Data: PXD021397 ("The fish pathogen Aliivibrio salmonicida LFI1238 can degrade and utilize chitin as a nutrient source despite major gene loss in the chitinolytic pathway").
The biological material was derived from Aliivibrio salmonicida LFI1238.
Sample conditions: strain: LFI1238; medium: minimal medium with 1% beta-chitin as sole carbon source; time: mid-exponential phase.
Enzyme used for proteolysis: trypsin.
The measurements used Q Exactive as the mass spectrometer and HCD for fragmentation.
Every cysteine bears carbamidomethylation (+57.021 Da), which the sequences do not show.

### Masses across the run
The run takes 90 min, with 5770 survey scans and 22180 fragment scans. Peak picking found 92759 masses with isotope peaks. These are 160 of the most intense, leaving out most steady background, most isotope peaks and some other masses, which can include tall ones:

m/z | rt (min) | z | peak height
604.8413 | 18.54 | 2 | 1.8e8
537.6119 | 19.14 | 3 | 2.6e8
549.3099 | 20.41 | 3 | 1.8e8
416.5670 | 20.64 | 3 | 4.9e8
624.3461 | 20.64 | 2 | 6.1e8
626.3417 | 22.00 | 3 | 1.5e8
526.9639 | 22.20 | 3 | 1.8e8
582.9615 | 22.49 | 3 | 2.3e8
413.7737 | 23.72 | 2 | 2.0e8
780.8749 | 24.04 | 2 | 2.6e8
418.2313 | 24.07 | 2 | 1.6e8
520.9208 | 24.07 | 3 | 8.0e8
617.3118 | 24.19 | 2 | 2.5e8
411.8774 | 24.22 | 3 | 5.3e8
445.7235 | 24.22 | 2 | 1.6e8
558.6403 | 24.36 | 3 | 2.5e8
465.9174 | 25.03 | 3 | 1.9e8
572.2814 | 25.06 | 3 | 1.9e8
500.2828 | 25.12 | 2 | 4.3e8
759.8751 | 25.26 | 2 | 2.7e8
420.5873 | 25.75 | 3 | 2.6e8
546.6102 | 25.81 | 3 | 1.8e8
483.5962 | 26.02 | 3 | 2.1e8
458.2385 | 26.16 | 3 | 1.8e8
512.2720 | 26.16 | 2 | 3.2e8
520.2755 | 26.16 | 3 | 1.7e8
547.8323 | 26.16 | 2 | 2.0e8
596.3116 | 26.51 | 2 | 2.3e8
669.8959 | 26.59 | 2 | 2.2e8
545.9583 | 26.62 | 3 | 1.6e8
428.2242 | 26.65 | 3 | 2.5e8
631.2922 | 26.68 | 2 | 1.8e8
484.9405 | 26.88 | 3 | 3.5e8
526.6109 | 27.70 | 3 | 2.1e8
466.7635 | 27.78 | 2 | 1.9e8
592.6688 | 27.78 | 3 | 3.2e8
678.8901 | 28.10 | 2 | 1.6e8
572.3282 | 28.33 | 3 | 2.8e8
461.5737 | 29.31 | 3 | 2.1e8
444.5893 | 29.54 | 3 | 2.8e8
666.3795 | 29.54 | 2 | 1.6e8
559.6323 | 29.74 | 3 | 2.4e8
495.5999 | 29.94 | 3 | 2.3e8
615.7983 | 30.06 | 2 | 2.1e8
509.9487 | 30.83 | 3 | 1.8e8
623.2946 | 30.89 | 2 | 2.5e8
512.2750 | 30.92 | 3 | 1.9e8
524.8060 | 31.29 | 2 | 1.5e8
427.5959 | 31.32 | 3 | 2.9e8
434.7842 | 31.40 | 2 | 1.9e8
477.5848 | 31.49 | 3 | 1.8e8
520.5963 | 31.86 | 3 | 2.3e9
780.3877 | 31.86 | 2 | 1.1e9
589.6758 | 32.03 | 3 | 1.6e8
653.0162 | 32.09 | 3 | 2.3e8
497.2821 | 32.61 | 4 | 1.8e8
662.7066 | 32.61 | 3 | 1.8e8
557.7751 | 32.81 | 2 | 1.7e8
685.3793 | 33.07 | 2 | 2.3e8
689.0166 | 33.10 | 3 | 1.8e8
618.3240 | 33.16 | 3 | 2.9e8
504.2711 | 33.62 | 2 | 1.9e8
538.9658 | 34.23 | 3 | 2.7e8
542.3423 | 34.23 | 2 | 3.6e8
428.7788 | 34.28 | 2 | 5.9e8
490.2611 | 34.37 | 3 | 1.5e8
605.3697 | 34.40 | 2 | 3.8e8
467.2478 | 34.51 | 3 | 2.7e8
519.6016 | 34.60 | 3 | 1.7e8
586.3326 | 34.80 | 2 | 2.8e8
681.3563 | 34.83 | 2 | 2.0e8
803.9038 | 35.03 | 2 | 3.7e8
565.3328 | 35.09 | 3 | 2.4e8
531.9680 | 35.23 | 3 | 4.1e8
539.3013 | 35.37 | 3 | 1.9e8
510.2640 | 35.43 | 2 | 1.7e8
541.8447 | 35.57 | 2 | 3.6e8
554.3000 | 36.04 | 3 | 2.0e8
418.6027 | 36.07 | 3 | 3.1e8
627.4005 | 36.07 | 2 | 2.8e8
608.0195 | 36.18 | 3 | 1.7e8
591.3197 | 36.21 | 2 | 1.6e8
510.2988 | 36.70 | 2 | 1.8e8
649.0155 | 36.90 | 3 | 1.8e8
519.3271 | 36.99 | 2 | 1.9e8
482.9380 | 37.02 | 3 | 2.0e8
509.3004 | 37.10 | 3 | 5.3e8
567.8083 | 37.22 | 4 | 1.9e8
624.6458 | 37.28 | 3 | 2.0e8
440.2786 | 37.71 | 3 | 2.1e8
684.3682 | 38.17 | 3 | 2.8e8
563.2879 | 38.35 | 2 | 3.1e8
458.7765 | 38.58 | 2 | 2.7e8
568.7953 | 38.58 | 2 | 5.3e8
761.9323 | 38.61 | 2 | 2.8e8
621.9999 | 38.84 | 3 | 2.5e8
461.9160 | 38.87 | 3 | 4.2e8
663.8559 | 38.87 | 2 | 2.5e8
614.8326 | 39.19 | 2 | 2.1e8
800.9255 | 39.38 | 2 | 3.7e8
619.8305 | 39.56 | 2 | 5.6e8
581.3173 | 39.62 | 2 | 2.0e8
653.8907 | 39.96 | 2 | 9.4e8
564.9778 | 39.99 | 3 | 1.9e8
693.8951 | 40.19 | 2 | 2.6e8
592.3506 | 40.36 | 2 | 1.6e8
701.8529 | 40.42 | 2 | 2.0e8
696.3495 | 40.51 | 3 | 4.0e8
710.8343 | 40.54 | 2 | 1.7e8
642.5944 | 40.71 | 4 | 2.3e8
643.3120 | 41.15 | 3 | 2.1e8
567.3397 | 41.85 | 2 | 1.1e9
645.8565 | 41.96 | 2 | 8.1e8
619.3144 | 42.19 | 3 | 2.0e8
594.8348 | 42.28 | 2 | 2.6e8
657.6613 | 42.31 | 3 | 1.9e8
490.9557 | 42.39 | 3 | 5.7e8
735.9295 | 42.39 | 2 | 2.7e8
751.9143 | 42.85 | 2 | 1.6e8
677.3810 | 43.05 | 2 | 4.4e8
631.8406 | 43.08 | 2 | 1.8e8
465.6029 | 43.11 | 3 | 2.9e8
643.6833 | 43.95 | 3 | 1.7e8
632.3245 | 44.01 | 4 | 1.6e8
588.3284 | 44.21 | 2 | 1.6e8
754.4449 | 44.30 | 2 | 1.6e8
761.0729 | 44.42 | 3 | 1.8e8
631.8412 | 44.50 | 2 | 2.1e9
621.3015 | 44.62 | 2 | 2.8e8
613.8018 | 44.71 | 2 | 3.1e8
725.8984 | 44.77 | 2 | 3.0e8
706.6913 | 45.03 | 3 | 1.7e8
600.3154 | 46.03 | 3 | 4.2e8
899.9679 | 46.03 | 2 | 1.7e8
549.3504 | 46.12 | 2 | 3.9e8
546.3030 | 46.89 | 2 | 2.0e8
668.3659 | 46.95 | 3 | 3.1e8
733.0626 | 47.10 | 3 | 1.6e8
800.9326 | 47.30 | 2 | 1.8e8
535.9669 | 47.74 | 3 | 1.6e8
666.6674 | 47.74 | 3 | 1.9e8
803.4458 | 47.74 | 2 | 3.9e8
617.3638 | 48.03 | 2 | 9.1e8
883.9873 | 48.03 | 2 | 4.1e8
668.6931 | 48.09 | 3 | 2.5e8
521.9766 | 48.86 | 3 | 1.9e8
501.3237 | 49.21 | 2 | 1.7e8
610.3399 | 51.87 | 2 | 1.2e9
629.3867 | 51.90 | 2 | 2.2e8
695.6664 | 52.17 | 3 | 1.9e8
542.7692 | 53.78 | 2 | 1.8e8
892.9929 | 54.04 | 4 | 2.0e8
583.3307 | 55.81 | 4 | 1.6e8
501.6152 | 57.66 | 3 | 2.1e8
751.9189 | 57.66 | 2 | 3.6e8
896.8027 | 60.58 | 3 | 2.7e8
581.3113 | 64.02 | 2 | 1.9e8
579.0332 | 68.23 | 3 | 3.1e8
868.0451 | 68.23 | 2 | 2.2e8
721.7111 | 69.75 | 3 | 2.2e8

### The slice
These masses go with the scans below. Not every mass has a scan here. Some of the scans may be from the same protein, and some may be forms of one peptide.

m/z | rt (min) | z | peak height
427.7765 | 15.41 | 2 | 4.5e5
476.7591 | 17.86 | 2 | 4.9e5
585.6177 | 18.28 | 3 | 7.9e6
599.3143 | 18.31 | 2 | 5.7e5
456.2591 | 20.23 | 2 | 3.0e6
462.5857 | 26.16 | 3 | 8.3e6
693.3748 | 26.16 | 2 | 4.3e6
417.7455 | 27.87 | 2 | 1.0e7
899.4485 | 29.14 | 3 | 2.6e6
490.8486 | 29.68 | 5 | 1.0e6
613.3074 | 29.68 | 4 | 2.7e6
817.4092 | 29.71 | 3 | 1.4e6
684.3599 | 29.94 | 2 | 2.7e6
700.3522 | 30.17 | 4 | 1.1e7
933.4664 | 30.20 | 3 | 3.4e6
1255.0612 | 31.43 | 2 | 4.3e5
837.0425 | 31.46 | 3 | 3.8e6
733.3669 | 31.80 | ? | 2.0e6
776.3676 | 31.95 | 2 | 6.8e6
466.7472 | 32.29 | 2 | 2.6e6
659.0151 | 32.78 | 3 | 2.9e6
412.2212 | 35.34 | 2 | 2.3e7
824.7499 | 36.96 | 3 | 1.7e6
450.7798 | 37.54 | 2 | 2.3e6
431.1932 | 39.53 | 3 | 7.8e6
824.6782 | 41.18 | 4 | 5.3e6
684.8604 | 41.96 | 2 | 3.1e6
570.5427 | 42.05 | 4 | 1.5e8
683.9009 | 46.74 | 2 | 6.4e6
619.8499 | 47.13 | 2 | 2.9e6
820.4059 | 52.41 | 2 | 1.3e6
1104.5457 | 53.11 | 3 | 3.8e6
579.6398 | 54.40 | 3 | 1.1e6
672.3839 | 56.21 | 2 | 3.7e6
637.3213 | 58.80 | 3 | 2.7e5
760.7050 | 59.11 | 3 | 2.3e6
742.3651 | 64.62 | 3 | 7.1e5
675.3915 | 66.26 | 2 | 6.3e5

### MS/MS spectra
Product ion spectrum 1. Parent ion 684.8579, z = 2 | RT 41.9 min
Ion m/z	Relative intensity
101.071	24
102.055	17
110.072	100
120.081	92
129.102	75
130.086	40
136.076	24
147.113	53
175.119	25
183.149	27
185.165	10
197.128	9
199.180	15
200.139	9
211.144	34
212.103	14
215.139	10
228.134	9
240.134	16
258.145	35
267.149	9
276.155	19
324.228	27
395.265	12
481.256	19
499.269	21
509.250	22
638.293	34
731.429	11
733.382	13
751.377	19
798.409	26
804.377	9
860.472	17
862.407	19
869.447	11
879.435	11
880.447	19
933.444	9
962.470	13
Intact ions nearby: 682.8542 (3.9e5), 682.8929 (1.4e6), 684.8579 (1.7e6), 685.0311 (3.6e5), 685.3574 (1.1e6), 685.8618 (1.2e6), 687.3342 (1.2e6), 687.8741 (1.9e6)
Fragment ions:
101.071  immonium Q
102.055  immonium E
110.072  immonium H
120.081  immonium F
129.102  y1-H2O
130.086  y1-NH3
147.113  y1
197.128  int. TL-H2O
215.139  int. TL
258.145  y2-H2O
276.155  y2
481.256  a4
499.269  y8²⁺
509.250  b4
638.293  b5
731.429  y6
751.377  b6
860.472  y7
862.407  b7-NH3
879.435  b7
962.470  b8-H2O
Plausible peptides:
1. [-17.0265]-QFLHEIQTLEK [highly likely]
Protein: YibL family ribosome-associated protein (VSAL_II0013, B6EQ06)

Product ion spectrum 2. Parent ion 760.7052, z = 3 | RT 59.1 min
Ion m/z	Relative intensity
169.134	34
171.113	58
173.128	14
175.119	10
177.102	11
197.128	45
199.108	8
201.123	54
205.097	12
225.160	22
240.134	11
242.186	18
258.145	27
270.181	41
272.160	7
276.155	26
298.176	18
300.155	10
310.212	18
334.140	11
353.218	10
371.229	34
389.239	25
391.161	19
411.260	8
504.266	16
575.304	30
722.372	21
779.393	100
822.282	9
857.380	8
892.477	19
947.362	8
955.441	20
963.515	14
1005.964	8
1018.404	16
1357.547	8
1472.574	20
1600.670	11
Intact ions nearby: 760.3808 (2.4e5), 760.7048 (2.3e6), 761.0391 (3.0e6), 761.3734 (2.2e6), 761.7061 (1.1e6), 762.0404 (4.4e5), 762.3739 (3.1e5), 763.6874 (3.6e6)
Fragment ions: nothing assigned
Plausible peptides: none found

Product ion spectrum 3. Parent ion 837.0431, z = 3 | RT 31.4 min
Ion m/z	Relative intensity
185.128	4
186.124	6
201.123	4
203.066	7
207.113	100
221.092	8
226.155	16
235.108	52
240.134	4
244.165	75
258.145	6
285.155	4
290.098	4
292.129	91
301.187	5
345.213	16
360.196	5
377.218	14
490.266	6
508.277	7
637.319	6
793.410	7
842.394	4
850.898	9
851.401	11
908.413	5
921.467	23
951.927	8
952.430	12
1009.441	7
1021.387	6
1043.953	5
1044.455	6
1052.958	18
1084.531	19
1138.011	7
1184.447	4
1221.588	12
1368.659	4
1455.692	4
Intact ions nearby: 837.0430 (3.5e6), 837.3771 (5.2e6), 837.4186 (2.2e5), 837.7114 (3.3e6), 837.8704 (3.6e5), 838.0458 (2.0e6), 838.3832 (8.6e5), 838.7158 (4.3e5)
Fragment ions:
201.123  int. LS
203.066  int. SD
207.113  a2
221.092  int. YG
226.155  y2-H2O
235.108  b2
240.134  int. GLS-H2O
244.165  y2
258.145  int. GLS
285.155  int. GAGV
290.098  int. SDS
292.129  b3
345.213  y3
490.266  y4-H2O
508.277  y4
637.319  y5
793.410  y7
842.394  y16-NH3²⁺
850.898  y16²⁺
851.401  y16²⁺+i
908.413  y17²⁺
921.467  y9
951.927  y18²⁺
952.430  y18²⁺+i
1009.441  y19²⁺
1043.953  y20-H2O²⁺
1044.455  y20-H2O²⁺+i
1052.958  y20²⁺
1084.531  y10
1138.011  y22²⁺
1221.588  y11
1368.659  y12
1455.692  y13
Plausible peptides:
1. AYGLSDSDSGTSFHYGAGVEYTPK [almost certain]
Protein: Outer membrane protein A (VSAL_I1223, B6EJP3)

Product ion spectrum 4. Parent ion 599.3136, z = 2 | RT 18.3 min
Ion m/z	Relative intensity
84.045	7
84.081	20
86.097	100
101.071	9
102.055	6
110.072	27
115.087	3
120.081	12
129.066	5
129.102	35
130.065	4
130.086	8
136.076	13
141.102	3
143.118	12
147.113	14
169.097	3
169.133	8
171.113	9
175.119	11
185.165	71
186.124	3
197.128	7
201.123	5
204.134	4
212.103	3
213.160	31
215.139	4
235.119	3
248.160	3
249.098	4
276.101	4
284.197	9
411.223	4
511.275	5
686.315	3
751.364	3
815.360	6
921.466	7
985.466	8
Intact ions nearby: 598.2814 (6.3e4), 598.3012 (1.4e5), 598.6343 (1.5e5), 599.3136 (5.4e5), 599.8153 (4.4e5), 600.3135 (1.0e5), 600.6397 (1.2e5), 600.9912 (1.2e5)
Fragment ions:
84.045  immonium E-H2O
84.081  immonium K-NH3
86.097  immonium L/I
101.071  immonium Q
102.055  immonium E
129.102  y1-H2O
130.086  y1-NH3
136.076  immonium Y
143.118  int. VA-CO
147.113  y1
171.113  int. VA
185.165  a2
213.160  b2
248.160  y2
276.101  int. M[+15.9949]Q
284.197  b3
411.223  y3
686.315  y5
751.364  y6-CH4SO
815.360  y6
921.466  y8-CH4SO
985.466  y8
Plausible peptides:
1. IVAVEM[+15.9949]QYTK [almost certain]
Protein: Outer membrane protein A (VSAL_I1223, B6EJP3)

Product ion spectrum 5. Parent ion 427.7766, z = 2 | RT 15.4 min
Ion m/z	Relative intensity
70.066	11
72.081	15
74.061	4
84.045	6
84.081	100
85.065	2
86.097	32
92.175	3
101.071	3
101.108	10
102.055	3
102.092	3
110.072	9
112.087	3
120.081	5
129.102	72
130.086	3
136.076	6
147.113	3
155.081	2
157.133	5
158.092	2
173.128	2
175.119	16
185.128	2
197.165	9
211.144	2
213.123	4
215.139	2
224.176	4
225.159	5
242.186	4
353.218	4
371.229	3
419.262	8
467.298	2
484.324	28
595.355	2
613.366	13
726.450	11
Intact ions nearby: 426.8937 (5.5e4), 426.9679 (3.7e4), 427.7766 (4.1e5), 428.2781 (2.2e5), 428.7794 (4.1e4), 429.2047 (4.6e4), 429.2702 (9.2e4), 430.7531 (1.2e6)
Fragment ions:
70.066  immonium P
72.081  immonium V
84.045  immonium E-H2O
84.081  immonium K-NH3
86.097  immonium L/I
101.108  a1
102.055  immonium E
112.087  immonium R-NH3
158.092  y1-NH3
175.119  y1
211.144  int. PI
224.176  b2-H2O
225.159  b2-NH3
242.186  b2
353.218  b3-H2O
371.229  b3
419.262  parent-NH3²⁺
467.298  y4-NH3
484.324  y4
595.355  y5-H2O
613.366  y5
726.450  y6
Plausible peptides:
1. KLEPIVR [almost certain]
Protein: Glutamate synthase, small subunit (VSAL_I2563, B6EKZ5)

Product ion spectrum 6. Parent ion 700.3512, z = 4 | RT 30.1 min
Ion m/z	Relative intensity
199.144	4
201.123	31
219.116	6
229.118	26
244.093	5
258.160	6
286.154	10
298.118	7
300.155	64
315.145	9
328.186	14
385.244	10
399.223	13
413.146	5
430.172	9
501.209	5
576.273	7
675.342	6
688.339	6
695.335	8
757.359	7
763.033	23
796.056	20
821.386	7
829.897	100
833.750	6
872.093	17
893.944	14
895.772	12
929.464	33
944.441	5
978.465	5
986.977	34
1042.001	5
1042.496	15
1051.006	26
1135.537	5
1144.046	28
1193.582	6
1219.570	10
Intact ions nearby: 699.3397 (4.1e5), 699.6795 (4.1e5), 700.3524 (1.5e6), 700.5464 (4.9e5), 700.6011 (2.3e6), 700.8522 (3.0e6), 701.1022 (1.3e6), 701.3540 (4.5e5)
Fragment ions:
201.123  int. DI-CO
229.118  int. DI
244.093  int. QD
286.154  y2-H2O
300.155  b3
315.145  int. WQ
328.186  int. DIV
399.223  int. ADIV
430.172  int. WQD
501.209  int. WQDA
576.273  y5
675.342  y6
688.339  y12²⁺
763.033  y20³⁺
796.056  y21³⁺
821.386  y15-NH3²⁺
829.897  y15²⁺
833.750  y22³⁺
872.093  y23³⁺
893.944  y16²⁺
895.772  y24³⁺
929.464  y17²⁺
978.465  y18-NH3²⁺
986.977  y18²⁺
1042.001  y19-H2O²⁺
1042.496  y19-NH3²⁺
1051.006  y19²⁺
1135.537  y20-NH3²⁺
1144.046  y20²⁺
1193.582  y21²⁺
1219.570  y11
Plausible peptides:
1. IADIVWQDAKPGERPGFNEVANSER [almost certain]
Protein: Glutamate synthase, small subunit (VSAL_I2563, B6EKZ5)

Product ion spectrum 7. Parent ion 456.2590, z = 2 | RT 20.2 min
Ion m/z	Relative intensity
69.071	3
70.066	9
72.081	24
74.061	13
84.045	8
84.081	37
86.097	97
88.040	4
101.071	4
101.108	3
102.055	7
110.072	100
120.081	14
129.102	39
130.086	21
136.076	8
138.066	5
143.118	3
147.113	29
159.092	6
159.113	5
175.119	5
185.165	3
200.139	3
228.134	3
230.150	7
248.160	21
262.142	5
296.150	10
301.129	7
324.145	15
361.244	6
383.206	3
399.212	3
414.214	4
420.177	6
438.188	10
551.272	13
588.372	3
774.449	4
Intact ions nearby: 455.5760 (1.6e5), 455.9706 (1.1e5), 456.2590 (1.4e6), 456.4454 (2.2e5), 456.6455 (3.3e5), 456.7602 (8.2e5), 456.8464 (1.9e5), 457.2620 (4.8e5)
Fragment ions:
74.061  immonium T
84.081  immonium K-NH3
86.097  immonium L/I
101.108  immonium K
110.072  immonium H
129.102  y1-H2O
130.086  y1-NH3
147.113  y1
159.092  immonium W
200.139  int. NI-CO
228.134  int. NI
230.150  y2-H2O
248.160  y2
296.150  a2
301.129  int. WN
324.145  b2
361.244  y3
383.206  b6²⁺
414.214  int. WNI
420.177  b3-H2O
438.188  b3
551.272  b4
588.372  y5
774.449  y6
Plausible peptides:
1. HWNILTK [almost certain]
Protein: Glutamate synthase, small subunit (VSAL_I2563, B6EKZ5)

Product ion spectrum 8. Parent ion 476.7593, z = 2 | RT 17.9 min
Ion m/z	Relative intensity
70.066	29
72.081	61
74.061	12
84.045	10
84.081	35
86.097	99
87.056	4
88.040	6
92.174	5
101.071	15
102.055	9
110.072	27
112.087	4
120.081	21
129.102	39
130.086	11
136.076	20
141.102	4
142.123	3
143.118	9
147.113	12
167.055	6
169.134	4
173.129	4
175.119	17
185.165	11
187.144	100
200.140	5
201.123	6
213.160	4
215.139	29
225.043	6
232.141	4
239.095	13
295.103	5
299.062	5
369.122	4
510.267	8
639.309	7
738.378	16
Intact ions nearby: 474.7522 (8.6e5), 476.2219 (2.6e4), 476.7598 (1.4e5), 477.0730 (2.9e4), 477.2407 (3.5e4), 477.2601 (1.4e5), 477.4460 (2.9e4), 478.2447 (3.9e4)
Fragment ions:
72.081  immonium V
74.061  a1
84.045  immonium E-H2O
86.097  immonium L/I
102.055  immonium E
112.087  immonium R-NH3
136.076  immonium Y
175.119  y1
185.165  int. IV-CO
187.144  a2
213.160  int. IV
215.139  b2
510.267  y4
639.309  y5
738.378  y6
Plausible peptides:
1. TIVETAYR [almost certain]
Protein: Glutamate synthase, small subunit (VSAL_I2563, B6EKZ5)

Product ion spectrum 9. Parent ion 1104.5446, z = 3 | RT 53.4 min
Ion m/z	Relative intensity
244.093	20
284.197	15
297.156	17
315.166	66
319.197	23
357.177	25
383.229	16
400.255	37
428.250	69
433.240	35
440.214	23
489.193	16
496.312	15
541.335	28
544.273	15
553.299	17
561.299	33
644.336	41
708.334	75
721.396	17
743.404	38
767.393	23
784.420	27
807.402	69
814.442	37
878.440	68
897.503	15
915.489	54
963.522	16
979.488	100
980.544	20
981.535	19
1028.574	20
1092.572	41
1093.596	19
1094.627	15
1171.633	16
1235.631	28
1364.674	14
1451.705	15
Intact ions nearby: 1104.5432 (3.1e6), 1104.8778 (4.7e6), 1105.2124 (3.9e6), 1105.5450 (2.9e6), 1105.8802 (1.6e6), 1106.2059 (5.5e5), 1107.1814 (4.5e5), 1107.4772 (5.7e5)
Fragment ions: nothing assigned
Plausible peptides: unknown

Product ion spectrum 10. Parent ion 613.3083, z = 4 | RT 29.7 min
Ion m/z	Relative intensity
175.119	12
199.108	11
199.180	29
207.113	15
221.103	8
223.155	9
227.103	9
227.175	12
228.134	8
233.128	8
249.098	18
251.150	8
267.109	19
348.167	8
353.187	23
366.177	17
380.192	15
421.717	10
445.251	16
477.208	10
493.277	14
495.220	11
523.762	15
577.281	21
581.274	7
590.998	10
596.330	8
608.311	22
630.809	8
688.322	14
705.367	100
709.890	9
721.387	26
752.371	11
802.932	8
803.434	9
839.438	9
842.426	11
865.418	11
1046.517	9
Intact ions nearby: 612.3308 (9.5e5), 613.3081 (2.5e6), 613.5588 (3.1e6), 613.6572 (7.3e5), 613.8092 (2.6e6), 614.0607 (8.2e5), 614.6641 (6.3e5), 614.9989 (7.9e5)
Fragment ions:
175.119  y1
199.108  int. PE-CO
199.180  a2
223.155  int. HI-CO
227.103  int. PE
227.175  b2
249.098  int. EH-H2O
251.150  int. HI
267.109  int. EH
353.187  y6²⁺
366.177  int. HID
380.192  int. LEH
421.717  y7²⁺
445.251  y4
493.277  b4
495.220  int. EHID
523.762  y9²⁺
577.281  y15³⁺
581.274  y10²⁺
608.311  y5
630.809  y11²⁺
688.322  y12²⁺
705.367  y6
721.387  b6
752.371  y13²⁺
842.426  y7
865.418  y15²⁺
1046.517  y9
Plausible peptides:
1. ILEHIDPEKDVDGFHPYNVGR [almost certain]
Protein: Bifunctional protein FolD (folD, B6EIM4)

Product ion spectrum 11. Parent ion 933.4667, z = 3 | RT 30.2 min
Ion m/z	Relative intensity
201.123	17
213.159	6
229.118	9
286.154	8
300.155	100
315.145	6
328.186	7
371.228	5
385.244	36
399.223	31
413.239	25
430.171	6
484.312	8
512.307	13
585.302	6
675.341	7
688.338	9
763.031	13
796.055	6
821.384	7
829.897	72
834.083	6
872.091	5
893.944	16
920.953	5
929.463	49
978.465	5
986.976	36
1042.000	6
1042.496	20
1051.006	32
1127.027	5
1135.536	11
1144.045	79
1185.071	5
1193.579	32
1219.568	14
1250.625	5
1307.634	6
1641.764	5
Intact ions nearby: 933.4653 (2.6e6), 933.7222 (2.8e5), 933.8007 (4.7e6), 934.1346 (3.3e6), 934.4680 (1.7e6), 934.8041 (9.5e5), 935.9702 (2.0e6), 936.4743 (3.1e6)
The same neutral mass as scan 6, at another charge and at about the same time. Shared peaks include that scan's y15²⁺, y16²⁺, y17²⁺, y18²⁺, y19²⁺, y20²⁺, y21²⁺ and y23³⁺.
Fragment ions:
201.123  int. DI-CO
213.159  int. IV
229.118  int. DI
286.154  y2-H2O
300.155  b3
315.145  int. WQ
328.186  int. DIV
385.244  a4
399.223  int. ADIV
413.239  b4
430.171  int. WQD
484.312  a5
512.307  b5
675.341  y6
688.338  y12²⁺
821.384  y15-NH3²⁺
829.897  y15²⁺
872.091  y23³⁺
893.944  y16²⁺
920.953  y17-NH3²⁺
929.463  y17²⁺
978.465  y18-NH3²⁺
986.976  y18²⁺
1042.000  y19-H2O²⁺
1042.496  y19-NH3²⁺
1051.006  y19²⁺
1135.536  y20-NH3²⁺
1144.045  y20²⁺
1185.071  y21-NH3²⁺
1193.579  y21²⁺
1219.568  y11
1307.634  y23²⁺
1641.764  y15-NH3
Plausible peptides:
1. IADIVWQDAKPGERPGFNEVANSER [almost certain]
Protein: Glutamate synthase, small subunit (VSAL_I2563, B6EKZ5)

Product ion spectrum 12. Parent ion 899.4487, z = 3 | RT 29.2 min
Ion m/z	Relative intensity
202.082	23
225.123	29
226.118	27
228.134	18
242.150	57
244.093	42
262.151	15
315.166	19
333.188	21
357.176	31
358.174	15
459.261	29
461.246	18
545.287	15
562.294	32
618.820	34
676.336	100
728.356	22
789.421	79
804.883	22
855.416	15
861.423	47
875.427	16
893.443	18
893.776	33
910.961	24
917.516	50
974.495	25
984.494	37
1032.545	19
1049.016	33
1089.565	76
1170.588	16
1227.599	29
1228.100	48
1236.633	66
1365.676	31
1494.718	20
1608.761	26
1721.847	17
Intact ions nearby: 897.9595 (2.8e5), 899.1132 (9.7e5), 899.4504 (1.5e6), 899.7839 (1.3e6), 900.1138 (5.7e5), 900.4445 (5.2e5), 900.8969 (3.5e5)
Fragment ions:
225.123  b2-NH3
228.134  int. LN
242.150  b2
244.093  int. QD
262.151  y2
333.188  y3
357.176  b3
358.174  int. DNK
459.261  y8²⁺
461.246  y4
545.287  y10²⁺
562.294  y5
618.820  y11²⁺
676.336  y6
728.356  b6
789.421  y7
804.883  y14²⁺
861.423  y15²⁺
875.427  b7
893.443  parent-NH3³⁺
893.776  parent-NH3³⁺+i
910.961  y16²⁺
917.516  y8
974.495  b8
984.494  y17²⁺
1032.545  y9
1049.016  y18²⁺
1089.565  y10
1227.599  y21²⁺
1228.100  y21²⁺+i
1236.633  y11
1365.676  y12
1494.718  y13
1608.761  y14
1721.847  y15
Plausible peptides:
1. IQDNKEFVLNEEFGDKINTQASR at M+1 [almost certain]
Protein: Glutamate synthase, small subunit (VSAL_I2563, B6EKZ5)

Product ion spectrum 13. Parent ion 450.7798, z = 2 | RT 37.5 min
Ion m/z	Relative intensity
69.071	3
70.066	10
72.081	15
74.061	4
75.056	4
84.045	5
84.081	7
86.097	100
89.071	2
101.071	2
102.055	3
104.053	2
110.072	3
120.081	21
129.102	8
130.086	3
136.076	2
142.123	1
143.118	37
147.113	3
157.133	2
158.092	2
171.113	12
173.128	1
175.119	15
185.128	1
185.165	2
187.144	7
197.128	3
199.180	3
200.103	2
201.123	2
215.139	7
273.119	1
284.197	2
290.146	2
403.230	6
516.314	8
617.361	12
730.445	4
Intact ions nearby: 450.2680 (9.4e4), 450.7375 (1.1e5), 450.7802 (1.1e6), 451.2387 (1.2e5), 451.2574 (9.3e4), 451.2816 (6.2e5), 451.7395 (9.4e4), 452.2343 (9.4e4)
Fragment ions:
74.061  immonium T
86.097  immonium L/I
143.118  a2
158.092  y1-NH3
171.113  b2
175.119  y1
187.144  int. IT-CO
197.128  int. IT-H2O
215.139  int. IT
273.119  y2-NH3
284.197  b3
290.146  y2
403.230  y3
516.314  y4
617.361  y5
730.445  y6
Plausible peptides:
1. GIITLLDR [almost certain]
Protein: Bifunctional protein FolD (folD, B6EIM4)

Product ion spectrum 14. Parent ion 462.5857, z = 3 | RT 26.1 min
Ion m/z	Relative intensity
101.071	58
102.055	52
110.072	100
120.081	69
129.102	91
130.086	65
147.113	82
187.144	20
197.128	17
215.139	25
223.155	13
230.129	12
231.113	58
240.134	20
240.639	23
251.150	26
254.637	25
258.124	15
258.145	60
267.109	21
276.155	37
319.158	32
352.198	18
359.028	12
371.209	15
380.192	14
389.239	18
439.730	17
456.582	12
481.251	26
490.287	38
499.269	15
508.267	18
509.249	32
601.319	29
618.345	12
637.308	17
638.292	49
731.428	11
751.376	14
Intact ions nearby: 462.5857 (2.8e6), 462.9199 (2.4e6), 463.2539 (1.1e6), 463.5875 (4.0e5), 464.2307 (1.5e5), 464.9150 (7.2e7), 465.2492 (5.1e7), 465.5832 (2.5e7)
Against scan 1, this peptide measures about 17.03 Da heavier. Shared peaks include that scan's y1, y2, y6 and y8²⁺.
Fragment ions:
101.071  a1
102.055  immonium E
110.072  immonium H
120.081  immonium F
129.102  y1-H2O
130.086  y1-NH3
147.113  y1
187.144  int. TL-CO
197.128  int. TL-H2O
215.139  int. TL
223.155  int. LH-CO
251.150  int. LH
254.637  b4-H2O²⁺
258.124  b2-H2O
258.145  y2-H2O
267.109  int. HE
276.155  y2
319.158  b5-H2O²⁺
371.209  b3-H2O
380.192  int. LHE
389.239  y3
439.730  b7-H2O²⁺
456.582  parent-H2O³⁺
490.287  y4
499.269  y8²⁺
508.267  b4-H2O
509.249  b4-NH3
601.319  y5-NH3
618.345  y5
637.308  b5-H2O
638.292  b5-NH3
731.428  y6
751.376  b6-NH3
Plausible peptides:
1. QFLHEIQTLEK [almost certain]
Protein: YibL family ribosome-associated protein (VSAL_II0013, B6EQ06)

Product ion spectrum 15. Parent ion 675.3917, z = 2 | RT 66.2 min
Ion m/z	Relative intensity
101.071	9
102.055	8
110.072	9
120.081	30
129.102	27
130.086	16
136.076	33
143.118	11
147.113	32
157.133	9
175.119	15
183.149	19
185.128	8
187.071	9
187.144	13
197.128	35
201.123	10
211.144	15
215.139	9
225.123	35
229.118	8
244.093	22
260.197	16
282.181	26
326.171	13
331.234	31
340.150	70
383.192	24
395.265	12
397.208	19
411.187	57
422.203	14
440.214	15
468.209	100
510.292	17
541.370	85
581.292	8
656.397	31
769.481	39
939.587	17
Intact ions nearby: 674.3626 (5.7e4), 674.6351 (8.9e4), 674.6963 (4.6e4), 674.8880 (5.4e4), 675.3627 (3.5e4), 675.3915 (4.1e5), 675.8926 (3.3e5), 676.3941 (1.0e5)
Fragment ions:
101.071  immonium Q
129.102  y1-H2O
130.086  y1-NH3
147.113  y1
157.133  int. IA-CO
183.149  int. PI-CO
185.128  int. IA
187.071  int. DA
197.128  a2
201.123  int. LD-CO
211.144  int. PI
225.123  b2
229.118  int. LD
244.093  int. DAG
260.197  y2
282.181  int. PIA
326.171  int. IDP
331.234  y3
340.150  b3
383.192  a4
395.265  int. PIAL
397.208  int. DPIA
411.187  b4
440.214  a5
468.209  b5
541.370  y5
581.292  b6
656.397  y6
769.481  y7
939.587  y9
Plausible peptides:
1. [-17.0265]-QLDAGLIDPIALK [highly likely]
Protein: O-antigen ligase WaaL (waaL, B6EPB7)

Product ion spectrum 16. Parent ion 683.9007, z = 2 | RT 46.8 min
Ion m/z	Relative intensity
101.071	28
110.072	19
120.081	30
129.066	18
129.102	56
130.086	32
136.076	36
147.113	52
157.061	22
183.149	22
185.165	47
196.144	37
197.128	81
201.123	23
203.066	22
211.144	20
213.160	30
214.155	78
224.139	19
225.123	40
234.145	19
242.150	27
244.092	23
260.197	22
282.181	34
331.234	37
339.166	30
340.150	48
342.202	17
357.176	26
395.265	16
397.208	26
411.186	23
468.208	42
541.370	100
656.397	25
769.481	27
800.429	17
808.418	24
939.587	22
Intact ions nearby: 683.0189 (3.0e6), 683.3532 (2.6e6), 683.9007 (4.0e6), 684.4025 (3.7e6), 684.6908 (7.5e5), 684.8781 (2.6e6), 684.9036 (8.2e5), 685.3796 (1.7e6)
Against scan 15, this peptide measures about 17.02 Da heavier. The peaks in common include scan 15's y1, y2, y3, y5, y6, y7 and y9. Shifted by that mass: scan 15's b3 to 357.176.
Fragment ions:
101.071  a1
129.066  int. AG
129.102  y1-H2O
130.086  y1-NH3
147.113  y1
183.149  int. PI-CO
211.144  int. PI
214.155  a2
224.139  b2-H2O
225.123  b2-NH3
242.150  b2
244.092  int. DAG
260.197  y2
282.181  int. PIA
331.234  y3
339.166  b3-H2O
340.150  b3-NH3
342.202  int. LID
357.176  b3
395.265  int. PIAL
397.208  int. DPIA
411.186  b4-NH3
468.208  b5-NH3
541.370  y5
656.397  y6
769.481  y7
808.418  b8-H2O
939.587  y9
Plausible peptides:
1. QLDAGLIDPIALK [almost certain]
Protein: O-antigen ligase WaaL (waaL, B6EPB7)

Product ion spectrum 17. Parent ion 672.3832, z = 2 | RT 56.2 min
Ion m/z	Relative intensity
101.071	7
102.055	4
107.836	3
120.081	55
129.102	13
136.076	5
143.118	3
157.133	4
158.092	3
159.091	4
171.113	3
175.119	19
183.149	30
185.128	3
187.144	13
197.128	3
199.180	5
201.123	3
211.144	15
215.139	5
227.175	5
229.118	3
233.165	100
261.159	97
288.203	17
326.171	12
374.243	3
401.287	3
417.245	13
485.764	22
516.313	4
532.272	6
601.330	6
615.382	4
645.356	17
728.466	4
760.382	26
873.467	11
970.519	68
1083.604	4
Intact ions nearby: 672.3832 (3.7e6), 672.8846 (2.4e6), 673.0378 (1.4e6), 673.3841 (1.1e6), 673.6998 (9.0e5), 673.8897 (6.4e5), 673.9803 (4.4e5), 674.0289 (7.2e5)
Fragment ions:
102.055  immonium E
120.081  immonium F
158.092  y1-NH3
175.119  y1
183.149  int. IP-CO
201.123  int. LD-CO
211.144  int. IP
229.118  int. LD
233.165  a2
261.159  b2
288.203  y2
326.171  int. PLD
374.243  b3
417.245  y3
485.764  y8²⁺
532.272  y4
645.356  y5
760.382  y6
873.467  y7
970.519  y8
1083.604  y9
Plausible peptides:
1. LFIPLDIDEIR [almost certain]
Protein: Exported protein (VSAL_I0273, B6EPH8)

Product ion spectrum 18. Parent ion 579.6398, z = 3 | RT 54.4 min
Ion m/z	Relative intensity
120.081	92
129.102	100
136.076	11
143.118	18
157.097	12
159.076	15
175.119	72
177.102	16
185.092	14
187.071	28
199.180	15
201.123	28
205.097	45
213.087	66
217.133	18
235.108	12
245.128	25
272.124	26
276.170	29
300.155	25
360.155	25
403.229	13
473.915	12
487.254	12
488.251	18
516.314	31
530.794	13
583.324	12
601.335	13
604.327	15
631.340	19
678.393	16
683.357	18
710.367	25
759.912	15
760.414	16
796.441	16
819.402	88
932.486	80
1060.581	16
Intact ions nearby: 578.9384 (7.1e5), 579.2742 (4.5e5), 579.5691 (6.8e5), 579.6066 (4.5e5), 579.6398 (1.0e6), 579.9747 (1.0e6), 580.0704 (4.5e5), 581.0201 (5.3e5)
Fragment ions:
120.081  immonium F
175.119  y1
177.102  a2
185.092  int. PD-CO
205.097  b2
213.087  int. PD
276.170  int. FK
360.155  int. PDF
403.229  y3
473.915  y12³⁺
488.251  int. PDFK
516.314  y4
530.794  y9²⁺
601.335  int. PDFKL
604.327  y10²⁺
631.340  y5
710.367  y12²⁺
819.402  y7
932.486  y8
1060.581  y9
Plausible peptides:
1. FGIPDFKLGMDIIDR [almost certain]
Protein: Glutamate synthase, small subunit (VSAL_I2563, B6EKZ5)

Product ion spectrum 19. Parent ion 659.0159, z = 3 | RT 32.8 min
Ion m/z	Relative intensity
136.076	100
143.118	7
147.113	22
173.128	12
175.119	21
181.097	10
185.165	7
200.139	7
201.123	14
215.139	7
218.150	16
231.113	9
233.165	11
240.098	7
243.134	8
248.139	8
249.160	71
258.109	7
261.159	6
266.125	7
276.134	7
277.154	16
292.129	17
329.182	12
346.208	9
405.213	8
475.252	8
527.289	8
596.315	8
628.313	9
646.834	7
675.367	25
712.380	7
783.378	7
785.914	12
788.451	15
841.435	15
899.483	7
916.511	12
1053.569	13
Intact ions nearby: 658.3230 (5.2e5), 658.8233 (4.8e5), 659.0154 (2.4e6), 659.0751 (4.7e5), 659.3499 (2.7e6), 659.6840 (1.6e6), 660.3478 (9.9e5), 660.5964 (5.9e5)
Fragment ions:
136.076  immonium Y
147.113  y1
200.139  y2-H2O
201.123  y2-NH3
215.139  int. IE-CO
218.150  y2
233.165  int. FI-CO
240.098  int. EQ-H2O
243.134  int. IE
248.139  int. QF-CO
249.160  a2
258.109  int. EQ
261.159  int. FI
266.125  int. QH
276.134  int. QF
277.154  b2
292.129  int. YQ
329.182  y3-NH3
346.208  y3
405.213  b3
475.252  y4
527.289  y9²⁺
646.834  y11-H2O²⁺
675.367  y6
712.380  y12²⁺
785.914  y13²⁺
788.451  y7
841.435  y14-NH3²⁺
899.483  y8-NH3
916.511  y8
1053.569  y9
Plausible peptides:
1. LYQFIEQHQISLEQAK [almost certain]
Protein: Protoporphyrinogen IX dehydrogenase [quinone] (hemG, B6EGU5)

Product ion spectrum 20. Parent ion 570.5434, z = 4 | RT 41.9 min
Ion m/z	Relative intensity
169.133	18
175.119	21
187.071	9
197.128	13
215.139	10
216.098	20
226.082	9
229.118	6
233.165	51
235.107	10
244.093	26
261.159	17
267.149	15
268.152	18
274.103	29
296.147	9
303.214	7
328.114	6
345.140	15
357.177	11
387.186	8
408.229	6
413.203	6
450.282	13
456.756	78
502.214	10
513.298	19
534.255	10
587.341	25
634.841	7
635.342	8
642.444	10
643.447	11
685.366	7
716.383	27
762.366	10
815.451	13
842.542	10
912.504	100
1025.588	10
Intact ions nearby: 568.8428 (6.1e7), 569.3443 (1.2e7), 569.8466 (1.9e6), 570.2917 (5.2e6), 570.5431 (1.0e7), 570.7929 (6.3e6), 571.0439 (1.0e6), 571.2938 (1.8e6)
Fragment ions: nothing assigned
Plausible peptides: no peptide assigned
Part of the spectrum fits: FLSGELDFTNELPVEHFKR/4 at m/z 570.29, with y1 175.119, b2 261.159, y2 303.214, y3 450.282, b5 534.255, y4 587.341, y5 716.383, b7 762.366, y6 815.451, y7 912.504, y8 1025.588

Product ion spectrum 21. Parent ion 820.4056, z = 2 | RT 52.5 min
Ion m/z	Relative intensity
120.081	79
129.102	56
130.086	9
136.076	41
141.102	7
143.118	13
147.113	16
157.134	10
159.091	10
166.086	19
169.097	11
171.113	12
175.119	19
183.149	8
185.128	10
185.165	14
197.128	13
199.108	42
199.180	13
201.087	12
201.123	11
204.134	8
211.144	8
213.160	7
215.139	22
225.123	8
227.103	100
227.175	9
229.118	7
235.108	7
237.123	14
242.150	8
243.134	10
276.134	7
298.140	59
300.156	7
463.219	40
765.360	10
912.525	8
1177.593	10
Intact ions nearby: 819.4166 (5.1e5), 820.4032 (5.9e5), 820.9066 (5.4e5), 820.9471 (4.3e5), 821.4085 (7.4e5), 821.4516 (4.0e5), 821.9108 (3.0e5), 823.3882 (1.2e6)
Fragment ions:
120.081  immonium F
166.086  y1
215.139  a2
225.123  b2-H2O
237.123  y2
243.134  b2
276.134  int. GFA
298.140  int. APE
300.156  b3
463.219  y4
1177.593  b11
Plausible peptides:
1. ELGLKEMTGFAPEAF [highly likely]
Protein: YibL family ribosome-associated protein (VSAL_II0013, B6EQ06)

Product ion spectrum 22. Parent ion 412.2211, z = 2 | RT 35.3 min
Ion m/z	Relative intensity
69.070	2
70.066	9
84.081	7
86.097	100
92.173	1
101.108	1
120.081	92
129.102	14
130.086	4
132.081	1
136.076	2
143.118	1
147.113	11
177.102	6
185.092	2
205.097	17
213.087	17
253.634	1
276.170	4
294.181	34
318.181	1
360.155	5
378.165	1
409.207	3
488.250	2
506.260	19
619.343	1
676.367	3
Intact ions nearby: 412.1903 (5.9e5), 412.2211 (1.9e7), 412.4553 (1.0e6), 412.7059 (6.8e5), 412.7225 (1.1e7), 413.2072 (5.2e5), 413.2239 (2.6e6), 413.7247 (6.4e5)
Against scan 18, this peptide measures about 913.47 Da lighter. Recurring here: scan 18's b2. Moved by the same mass, divided by the ion's charge: scan 18's y9 to 147.113 (y1 here), y12²⁺ to 253.634 (y4²⁺ here).
Fragment ions:
70.066  immonium P
84.081  immonium K-NH3
86.097  immonium L/I
101.108  immonium K
120.081  immonium F
129.102  y1-H2O
130.086  y1-NH3
147.113  y1
177.102  a2
185.092  int. PD-CO
205.097  b2
213.087  int. PD
253.634  y4²⁺
276.170  y2-H2O
294.181  y2
318.181  b3
360.155  int. PDF
409.207  y3
488.250  y4-H2O
506.260  y4
619.343  y5
676.367  y6
Plausible peptides:
1. FGIPDFK [almost certain]
Protein: Glutamate synthase, small subunit (VSAL_I2563, B6EKZ5)

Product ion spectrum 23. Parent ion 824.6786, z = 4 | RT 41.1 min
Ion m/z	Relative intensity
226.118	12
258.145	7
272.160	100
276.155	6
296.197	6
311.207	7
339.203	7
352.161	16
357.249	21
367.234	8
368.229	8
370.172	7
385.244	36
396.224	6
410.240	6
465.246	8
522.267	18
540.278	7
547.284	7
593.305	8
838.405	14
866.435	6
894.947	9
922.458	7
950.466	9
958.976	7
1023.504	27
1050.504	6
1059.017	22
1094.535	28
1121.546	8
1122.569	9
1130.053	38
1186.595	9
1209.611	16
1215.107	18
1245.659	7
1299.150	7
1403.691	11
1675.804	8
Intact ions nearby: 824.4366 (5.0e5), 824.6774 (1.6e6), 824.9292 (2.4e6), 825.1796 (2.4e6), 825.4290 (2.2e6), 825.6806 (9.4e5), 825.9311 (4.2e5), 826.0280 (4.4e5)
Fragment ions:
226.118  int. GPA
258.145  y2-H2O
272.160  b3
276.155  y2
339.203  int. PAGL
357.249  a4
367.234  b4-H2O
385.244  b4
410.240  int. PAGLA
547.284  y4
838.405  y15²⁺
866.435  y25³⁺
894.947  y16²⁺
922.458  y7
950.466  y17-NH3²⁺
958.976  y17²⁺
1023.504  y8
1050.504  y19-NH3²⁺
1059.017  y19²⁺
1094.535  y20²⁺
1121.546  y21-NH3²⁺
1122.569  y9
1130.053  y21²⁺
1186.595  y22²⁺
1209.611  y10
1215.107  y23²⁺
1299.150  y25²⁺
1403.691  y12
1675.804  y15
Plausible peptides:
1. TVAIIGSGPAGLAAAEQINSAGHSVTVFERDEK [almost certain]
Protein: Glutamate synthase, small subunit (VSAL_I2563, B6EKZ5)

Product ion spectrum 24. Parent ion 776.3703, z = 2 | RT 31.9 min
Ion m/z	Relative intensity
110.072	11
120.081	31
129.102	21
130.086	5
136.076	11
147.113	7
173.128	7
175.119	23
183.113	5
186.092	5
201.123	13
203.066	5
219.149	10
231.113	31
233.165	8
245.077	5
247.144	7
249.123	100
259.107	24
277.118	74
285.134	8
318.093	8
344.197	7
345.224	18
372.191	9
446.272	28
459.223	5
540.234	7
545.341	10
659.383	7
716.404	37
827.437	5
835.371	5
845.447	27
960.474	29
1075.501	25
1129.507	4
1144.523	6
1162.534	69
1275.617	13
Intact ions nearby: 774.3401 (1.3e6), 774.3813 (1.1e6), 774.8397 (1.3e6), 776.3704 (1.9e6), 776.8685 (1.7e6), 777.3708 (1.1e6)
Fragment ions:
120.081  immonium F
173.128  int. IS-CO
175.119  y1
183.113  int. IS-H2O
201.123  int. IS
203.066  int. SD
245.077  int. DE
249.123  a2
259.107  b2-H2O
277.118  b2
318.093  int. SDD
345.224  y3
372.191  b3-H2O
446.272  y4
459.223  b4-H2O
545.341  y5
659.383  y6
716.404  y7
827.437  y8-H2O
845.447  y8
960.474  y9
1075.501  y10
1144.523  y11-H2O
1162.534  y11
1275.617  y12
Plausible peptides:
1. EFISDDEGNVTGLR [almost certain]
Protein: Glutamate synthase, small subunit (VSAL_I2563, B6EKZ5)

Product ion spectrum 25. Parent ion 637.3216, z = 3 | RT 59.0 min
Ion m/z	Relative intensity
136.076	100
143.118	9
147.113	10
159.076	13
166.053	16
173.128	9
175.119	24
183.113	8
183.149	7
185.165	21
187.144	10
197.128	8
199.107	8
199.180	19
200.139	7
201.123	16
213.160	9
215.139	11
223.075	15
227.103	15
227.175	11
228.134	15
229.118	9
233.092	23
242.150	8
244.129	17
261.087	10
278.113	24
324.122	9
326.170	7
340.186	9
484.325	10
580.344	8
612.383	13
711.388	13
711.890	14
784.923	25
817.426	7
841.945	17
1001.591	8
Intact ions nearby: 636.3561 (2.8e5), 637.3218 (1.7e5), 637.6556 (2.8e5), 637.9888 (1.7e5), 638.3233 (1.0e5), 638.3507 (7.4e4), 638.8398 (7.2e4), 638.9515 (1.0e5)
Fragment ions:
136.076  immonium Y
175.119  y1
261.087  b2-NH3
278.113  b2
Plausible peptides:
1. YNFFDRFM[+15.9949]IQLIMR [less likely]
2. YNFFDRFMIQLIM[+15.9949]R [less likely]
Protein: Protoporphyrinogen IX dehydrogenase [quinone] (hemG, B6EGU5), if the peptide is right

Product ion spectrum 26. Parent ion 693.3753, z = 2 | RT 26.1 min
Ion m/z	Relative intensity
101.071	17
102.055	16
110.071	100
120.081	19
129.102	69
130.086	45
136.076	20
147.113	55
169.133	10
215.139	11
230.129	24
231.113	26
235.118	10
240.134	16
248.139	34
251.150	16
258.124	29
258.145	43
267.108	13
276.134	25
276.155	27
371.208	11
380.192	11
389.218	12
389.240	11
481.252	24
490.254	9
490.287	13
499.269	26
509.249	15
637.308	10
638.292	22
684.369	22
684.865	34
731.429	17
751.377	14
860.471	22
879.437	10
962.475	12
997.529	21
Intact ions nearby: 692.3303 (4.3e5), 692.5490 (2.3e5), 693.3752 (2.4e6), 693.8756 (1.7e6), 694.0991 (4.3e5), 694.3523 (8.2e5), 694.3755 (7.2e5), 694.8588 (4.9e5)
Same neutral mass as scan 14, at another charge and at about the same time. Recurring here: scan 14's y1, y2, y3, y4 and y6.
Fragment ions:
101.071  a1
102.055  immonium E
110.071  immonium H
120.081  immonium F
129.102  y1-H2O
130.086  y1-NH3
147.113  y1
215.139  int. TL
248.139  a2
251.150  int. LH
258.124  b2-H2O
258.145  y2-H2O
267.108  int. HE
276.134  b2
276.155  y2
371.208  b3-H2O
380.192  int. LHE
389.218  b3
389.240  y3
490.254  b8-H2O²⁺
490.287  y4
509.249  b4-NH3
637.308  b5-H2O
638.292  b5-NH3
684.369  parent-H2O²⁺
684.865  parent-NH3²⁺
731.429  y6
751.377  b6-NH3
860.471  y7
879.437  b7-NH3
Plausible peptides:
1. QFLHEIQTLEK [almost certain]
Protein: YibL family ribosome-associated protein (VSAL_II0013, B6EQ06)

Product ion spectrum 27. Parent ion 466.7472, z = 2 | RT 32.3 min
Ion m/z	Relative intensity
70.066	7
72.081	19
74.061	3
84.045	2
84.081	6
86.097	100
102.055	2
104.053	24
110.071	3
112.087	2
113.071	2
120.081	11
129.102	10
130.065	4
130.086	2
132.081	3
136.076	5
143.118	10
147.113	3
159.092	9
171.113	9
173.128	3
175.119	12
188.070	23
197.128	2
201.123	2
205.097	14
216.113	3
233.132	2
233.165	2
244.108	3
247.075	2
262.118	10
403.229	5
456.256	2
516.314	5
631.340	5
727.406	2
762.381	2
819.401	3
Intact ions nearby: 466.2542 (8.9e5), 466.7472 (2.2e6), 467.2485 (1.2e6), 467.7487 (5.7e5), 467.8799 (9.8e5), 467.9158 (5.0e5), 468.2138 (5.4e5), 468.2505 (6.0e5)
Compared with scan 18, this peptide measures about 804.42 Da lighter. Recurring here: that scan's y1, y3, y4, y5 and y7.
Fragment ions:
86.097  immonium L/I
104.053  immonium M
112.087  immonium R-NH3
143.118  a2
171.113  b2
175.119  y1
247.075  int. MD
403.229  y3
516.314  y4
631.340  y5
762.381  y6
819.401  y7
Plausible peptides:
1. LGMDIIDR [almost certain]
Protein: Glutamate synthase, small subunit (VSAL_I2563, B6EKZ5)

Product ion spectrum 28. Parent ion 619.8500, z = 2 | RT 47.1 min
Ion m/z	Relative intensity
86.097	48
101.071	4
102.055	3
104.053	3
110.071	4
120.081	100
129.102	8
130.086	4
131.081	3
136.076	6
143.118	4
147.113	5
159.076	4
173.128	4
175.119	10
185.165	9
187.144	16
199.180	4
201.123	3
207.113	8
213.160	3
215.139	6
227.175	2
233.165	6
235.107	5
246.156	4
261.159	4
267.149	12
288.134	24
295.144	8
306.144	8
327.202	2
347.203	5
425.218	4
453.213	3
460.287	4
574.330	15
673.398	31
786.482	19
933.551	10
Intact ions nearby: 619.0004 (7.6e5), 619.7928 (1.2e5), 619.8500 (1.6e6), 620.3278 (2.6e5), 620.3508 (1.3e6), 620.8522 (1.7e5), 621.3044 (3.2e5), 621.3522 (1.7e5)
Fragment ions:
86.097  immonium L/I
120.081  immonium F
131.081  a2
159.076  b2
175.119  y1
185.165  int. IV-CO
187.144  int. LT-CO
207.113  int. SF-CO
213.160  int. IV
215.139  int. LT
233.165  int. FI-CO
235.107  int. SF
246.156  y2
261.159  int. FI
267.149  int. FF-CO
288.134  b3-H2O
295.144  int. FF
306.144  b3
327.202  int. IVN
347.203  y3
425.218  a4
453.213  b4
460.287  y4
574.330  y5
673.398  y6
786.482  y7
933.551  y8
Plausible peptides:
1. ASFFIVNLTAR [almost certain]
Protein: Protoporphyrinogen IX dehydrogenase [quinone] (hemG, B6EGU5)

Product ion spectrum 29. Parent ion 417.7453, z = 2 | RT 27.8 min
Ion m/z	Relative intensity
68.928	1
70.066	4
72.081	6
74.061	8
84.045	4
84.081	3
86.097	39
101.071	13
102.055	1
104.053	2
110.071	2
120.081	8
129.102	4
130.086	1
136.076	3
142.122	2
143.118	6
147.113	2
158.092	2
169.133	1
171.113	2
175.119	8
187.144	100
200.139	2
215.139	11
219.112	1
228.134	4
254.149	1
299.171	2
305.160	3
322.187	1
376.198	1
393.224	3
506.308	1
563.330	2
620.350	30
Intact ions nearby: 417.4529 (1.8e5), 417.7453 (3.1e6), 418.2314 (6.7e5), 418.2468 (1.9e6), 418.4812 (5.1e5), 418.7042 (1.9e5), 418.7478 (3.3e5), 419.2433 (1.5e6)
Fragment ions:
74.061  a1
86.097  immonium L/I
120.081  immonium F
143.118  int. LG-CO
158.092  y1-NH3
171.113  int. LG
175.119  y1
187.144  a2
215.139  b2
219.112  int. AF
228.134  int. LGG
254.149  b3-H2O
299.171  int. GGLA
305.160  y2-NH3
322.187  y2
376.198  y3-NH3
393.224  y3
506.308  y4
563.330  y5
620.350  y6
Plausible peptides:
1. TLGGLAFR [almost certain]
Protein: Outer membrane protein A (VSAL_I1223, B6EJP3)

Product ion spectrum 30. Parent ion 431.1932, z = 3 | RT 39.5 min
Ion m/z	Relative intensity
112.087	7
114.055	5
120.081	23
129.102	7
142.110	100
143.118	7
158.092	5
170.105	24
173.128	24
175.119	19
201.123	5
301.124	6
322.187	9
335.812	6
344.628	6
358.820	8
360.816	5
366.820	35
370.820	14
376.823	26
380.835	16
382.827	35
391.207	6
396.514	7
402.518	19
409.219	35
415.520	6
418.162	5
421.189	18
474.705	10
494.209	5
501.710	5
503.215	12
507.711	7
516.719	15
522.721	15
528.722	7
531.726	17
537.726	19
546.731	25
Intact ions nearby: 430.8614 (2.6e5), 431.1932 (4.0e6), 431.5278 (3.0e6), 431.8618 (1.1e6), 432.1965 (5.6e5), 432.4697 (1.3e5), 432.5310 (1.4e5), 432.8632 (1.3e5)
Fragment ions: nothing assigned
Plausible peptides: no peptide assigned

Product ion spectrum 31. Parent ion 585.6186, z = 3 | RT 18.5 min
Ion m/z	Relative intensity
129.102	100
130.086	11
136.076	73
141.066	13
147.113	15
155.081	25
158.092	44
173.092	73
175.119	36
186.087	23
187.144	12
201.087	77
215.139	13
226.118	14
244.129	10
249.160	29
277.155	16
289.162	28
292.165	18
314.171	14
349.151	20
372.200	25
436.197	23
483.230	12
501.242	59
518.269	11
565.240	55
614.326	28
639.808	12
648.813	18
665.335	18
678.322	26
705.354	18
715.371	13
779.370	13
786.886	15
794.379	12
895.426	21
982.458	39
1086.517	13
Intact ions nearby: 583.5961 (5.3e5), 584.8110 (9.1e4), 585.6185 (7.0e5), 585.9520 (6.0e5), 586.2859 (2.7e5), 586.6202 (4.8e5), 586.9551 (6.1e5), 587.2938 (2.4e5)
Fragment ions: nothing assigned
Plausible peptides: unknown

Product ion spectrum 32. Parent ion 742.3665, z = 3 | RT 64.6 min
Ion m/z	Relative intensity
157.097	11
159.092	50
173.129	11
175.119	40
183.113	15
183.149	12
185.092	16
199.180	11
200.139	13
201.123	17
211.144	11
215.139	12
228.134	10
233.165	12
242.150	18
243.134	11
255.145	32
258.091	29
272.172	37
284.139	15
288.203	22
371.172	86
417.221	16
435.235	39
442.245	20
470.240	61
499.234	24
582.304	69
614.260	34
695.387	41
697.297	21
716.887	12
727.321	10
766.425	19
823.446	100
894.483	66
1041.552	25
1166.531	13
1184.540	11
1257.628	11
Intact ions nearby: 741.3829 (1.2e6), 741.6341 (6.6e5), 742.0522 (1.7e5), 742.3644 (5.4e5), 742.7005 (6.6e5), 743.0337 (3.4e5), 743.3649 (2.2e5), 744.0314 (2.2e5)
Fragment ions:
157.097  a2
159.092  immonium W
175.119  y1
185.092  b2
242.150  int. LQ
255.145  y2-NH3
258.091  int. PC
272.172  y2
284.139  int. PW
371.172  b3
435.235  y3
442.245  a4
470.240  b4
499.234  int. PCLQ
582.304  y4
614.260  int. PCLQD
695.387  y5
727.321  b6
766.425  y6
823.446  y7
894.483  y8
1041.552  y9
1166.531  b10-H2O
1184.540  b10
1257.628  y11
Plausible peptides:
1. SPWVPCLQDTFAGALFYPR [almost certain]
Protein: Protoporphyrinogen IX dehydrogenase [quinone] (hemG, B6EGU5)

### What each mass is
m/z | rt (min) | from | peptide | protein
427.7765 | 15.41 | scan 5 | KLEPIVR | Glutamate synthase, small subunit (B6EKZ5)
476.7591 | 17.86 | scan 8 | TIVETAYR | Glutamate synthase, small subunit (B6EKZ5)
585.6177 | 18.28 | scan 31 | unknown | -
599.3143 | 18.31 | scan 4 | IVAVEM[+15.9949]QYTK | Outer membrane protein A (B6EJP3)
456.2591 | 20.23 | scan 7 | HWNILTK | Glutamate synthase, small subunit (B6EKZ5)
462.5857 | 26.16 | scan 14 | QFLHEIQTLEK | YibL family ribosome-associated protein (B6EQ06)
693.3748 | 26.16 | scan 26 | QFLHEIQTLEK | YibL family ribosome-associated protein (B6EQ06)
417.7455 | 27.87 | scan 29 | TLGGLAFR | Outer membrane protein A (B6EJP3)
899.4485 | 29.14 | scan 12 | IQDNKEFVLNEEFGDKINTQASR at M+1 | Glutamate synthase, small subunit (B6EKZ5)
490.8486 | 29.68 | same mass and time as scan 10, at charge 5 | ILEHIDPEKDVDGFHPYNVGR | folD
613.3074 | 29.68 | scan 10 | ILEHIDPEKDVDGFHPYNVGR | folD
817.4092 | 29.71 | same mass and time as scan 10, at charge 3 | ILEHIDPEKDVDGFHPYNVGR | folD
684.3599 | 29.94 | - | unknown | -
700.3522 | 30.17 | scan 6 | IADIVWQDAKPGERPGFNEVANSER | Glutamate synthase, small subunit (B6EKZ5)
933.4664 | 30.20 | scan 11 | IADIVWQDAKPGERPGFNEVANSER | Glutamate synthase, small subunit (B6EKZ5)
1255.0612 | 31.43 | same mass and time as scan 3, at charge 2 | AYGLSDSDSGTSFHYGAGVEYTPK | Outer membrane protein A (B6EJP3)
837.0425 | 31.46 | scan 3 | AYGLSDSDSGTSFHYGAGVEYTPK | Outer membrane protein A (B6EJP3)
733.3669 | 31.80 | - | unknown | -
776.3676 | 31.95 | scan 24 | EFISDDEGNVTGLR | Glutamate synthase, small subunit (B6EKZ5)
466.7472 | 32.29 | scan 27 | LGMDIIDR | Glutamate synthase, small subunit (B6EKZ5)
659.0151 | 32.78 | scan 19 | LYQFIEQHQISLEQAK | hemG
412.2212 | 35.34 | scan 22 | FGIPDFK | Glutamate synthase, small subunit (B6EKZ5)
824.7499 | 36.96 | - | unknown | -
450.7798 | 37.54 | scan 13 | GIITLLDR | folD
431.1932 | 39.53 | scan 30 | unknown | -
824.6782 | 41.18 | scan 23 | TVAIIGSGPAGLAAAEQINSAGHSVTVFERDEK | Glutamate synthase, small subunit (B6EKZ5)
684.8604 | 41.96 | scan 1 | [-17.0265]-QFLHEIQTLEK | YibL family ribosome-associated protein (B6EQ06)
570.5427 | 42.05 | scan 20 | unknown | -
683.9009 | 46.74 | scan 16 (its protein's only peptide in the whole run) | QLDAGLIDPIALK | waaL (rests on one peptide)
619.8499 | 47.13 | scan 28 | ASFFIVNLTAR | hemG
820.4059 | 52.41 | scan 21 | ELGLKEMTGFAPEAF | YibL family ribosome-associated protein (B6EQ06)
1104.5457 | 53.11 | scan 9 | unknown | -
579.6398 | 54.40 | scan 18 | FGIPDFKLGMDIIDR | Glutamate synthase, small subunit (B6EKZ5)
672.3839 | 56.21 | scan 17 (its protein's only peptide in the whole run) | LFIPLDIDEIR | Exported protein (B6EPH8) (rests on one peptide)
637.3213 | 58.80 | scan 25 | YNFFDRFM[+15.9949]IQLIMR (only a guess) | hemG, if the peptide is right
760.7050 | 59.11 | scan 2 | unknown | -
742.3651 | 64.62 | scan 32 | SPWVPCLQDTFAGALFYPR | hemG
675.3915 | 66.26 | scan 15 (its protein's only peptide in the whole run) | [-17.0265]-QLDAGLIDPIALK | waaL (rests on one peptide)

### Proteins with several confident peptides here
- Scans 1, 14, 21 and 26: 2 peptides of YibL family ribosome-associated protein (VSAL_II0013, B6EQ06). These scans cover residues 35-45 and 104-118 of its 118 residues.
- Scans 3, 4 and 29: 3 peptides of Outer membrane protein A (VSAL_I1223, B6EJP3). These scans cover residues 67-76 and 129-160 of its 196 residues.
- Scans 5, 6, 7, 8, 11, 12, 18, 22, 23, 24 and 27: 10 peptides of Glutamate synthase, small subunit (VSAL_I2563, B6EKZ5). These scans cover residues 17-46, 123-130, 146-178, 185-199 and 349-394 of its 490 residues.
- Scans 10 and 13: 2 peptides of Bifunctional protein FolD (folD, B6EIM4). These scans cover residues 110-130 and 145-152 of its 285 residues.
- Scans 19, 28 and 32: 3 peptides of Protoporphyrinogen IX dehydrogenase [quinone] (hemG, B6EGU5). These scans cover residues 66-92 and 112-130 of its 174 residues. Scan 25 may belong here too.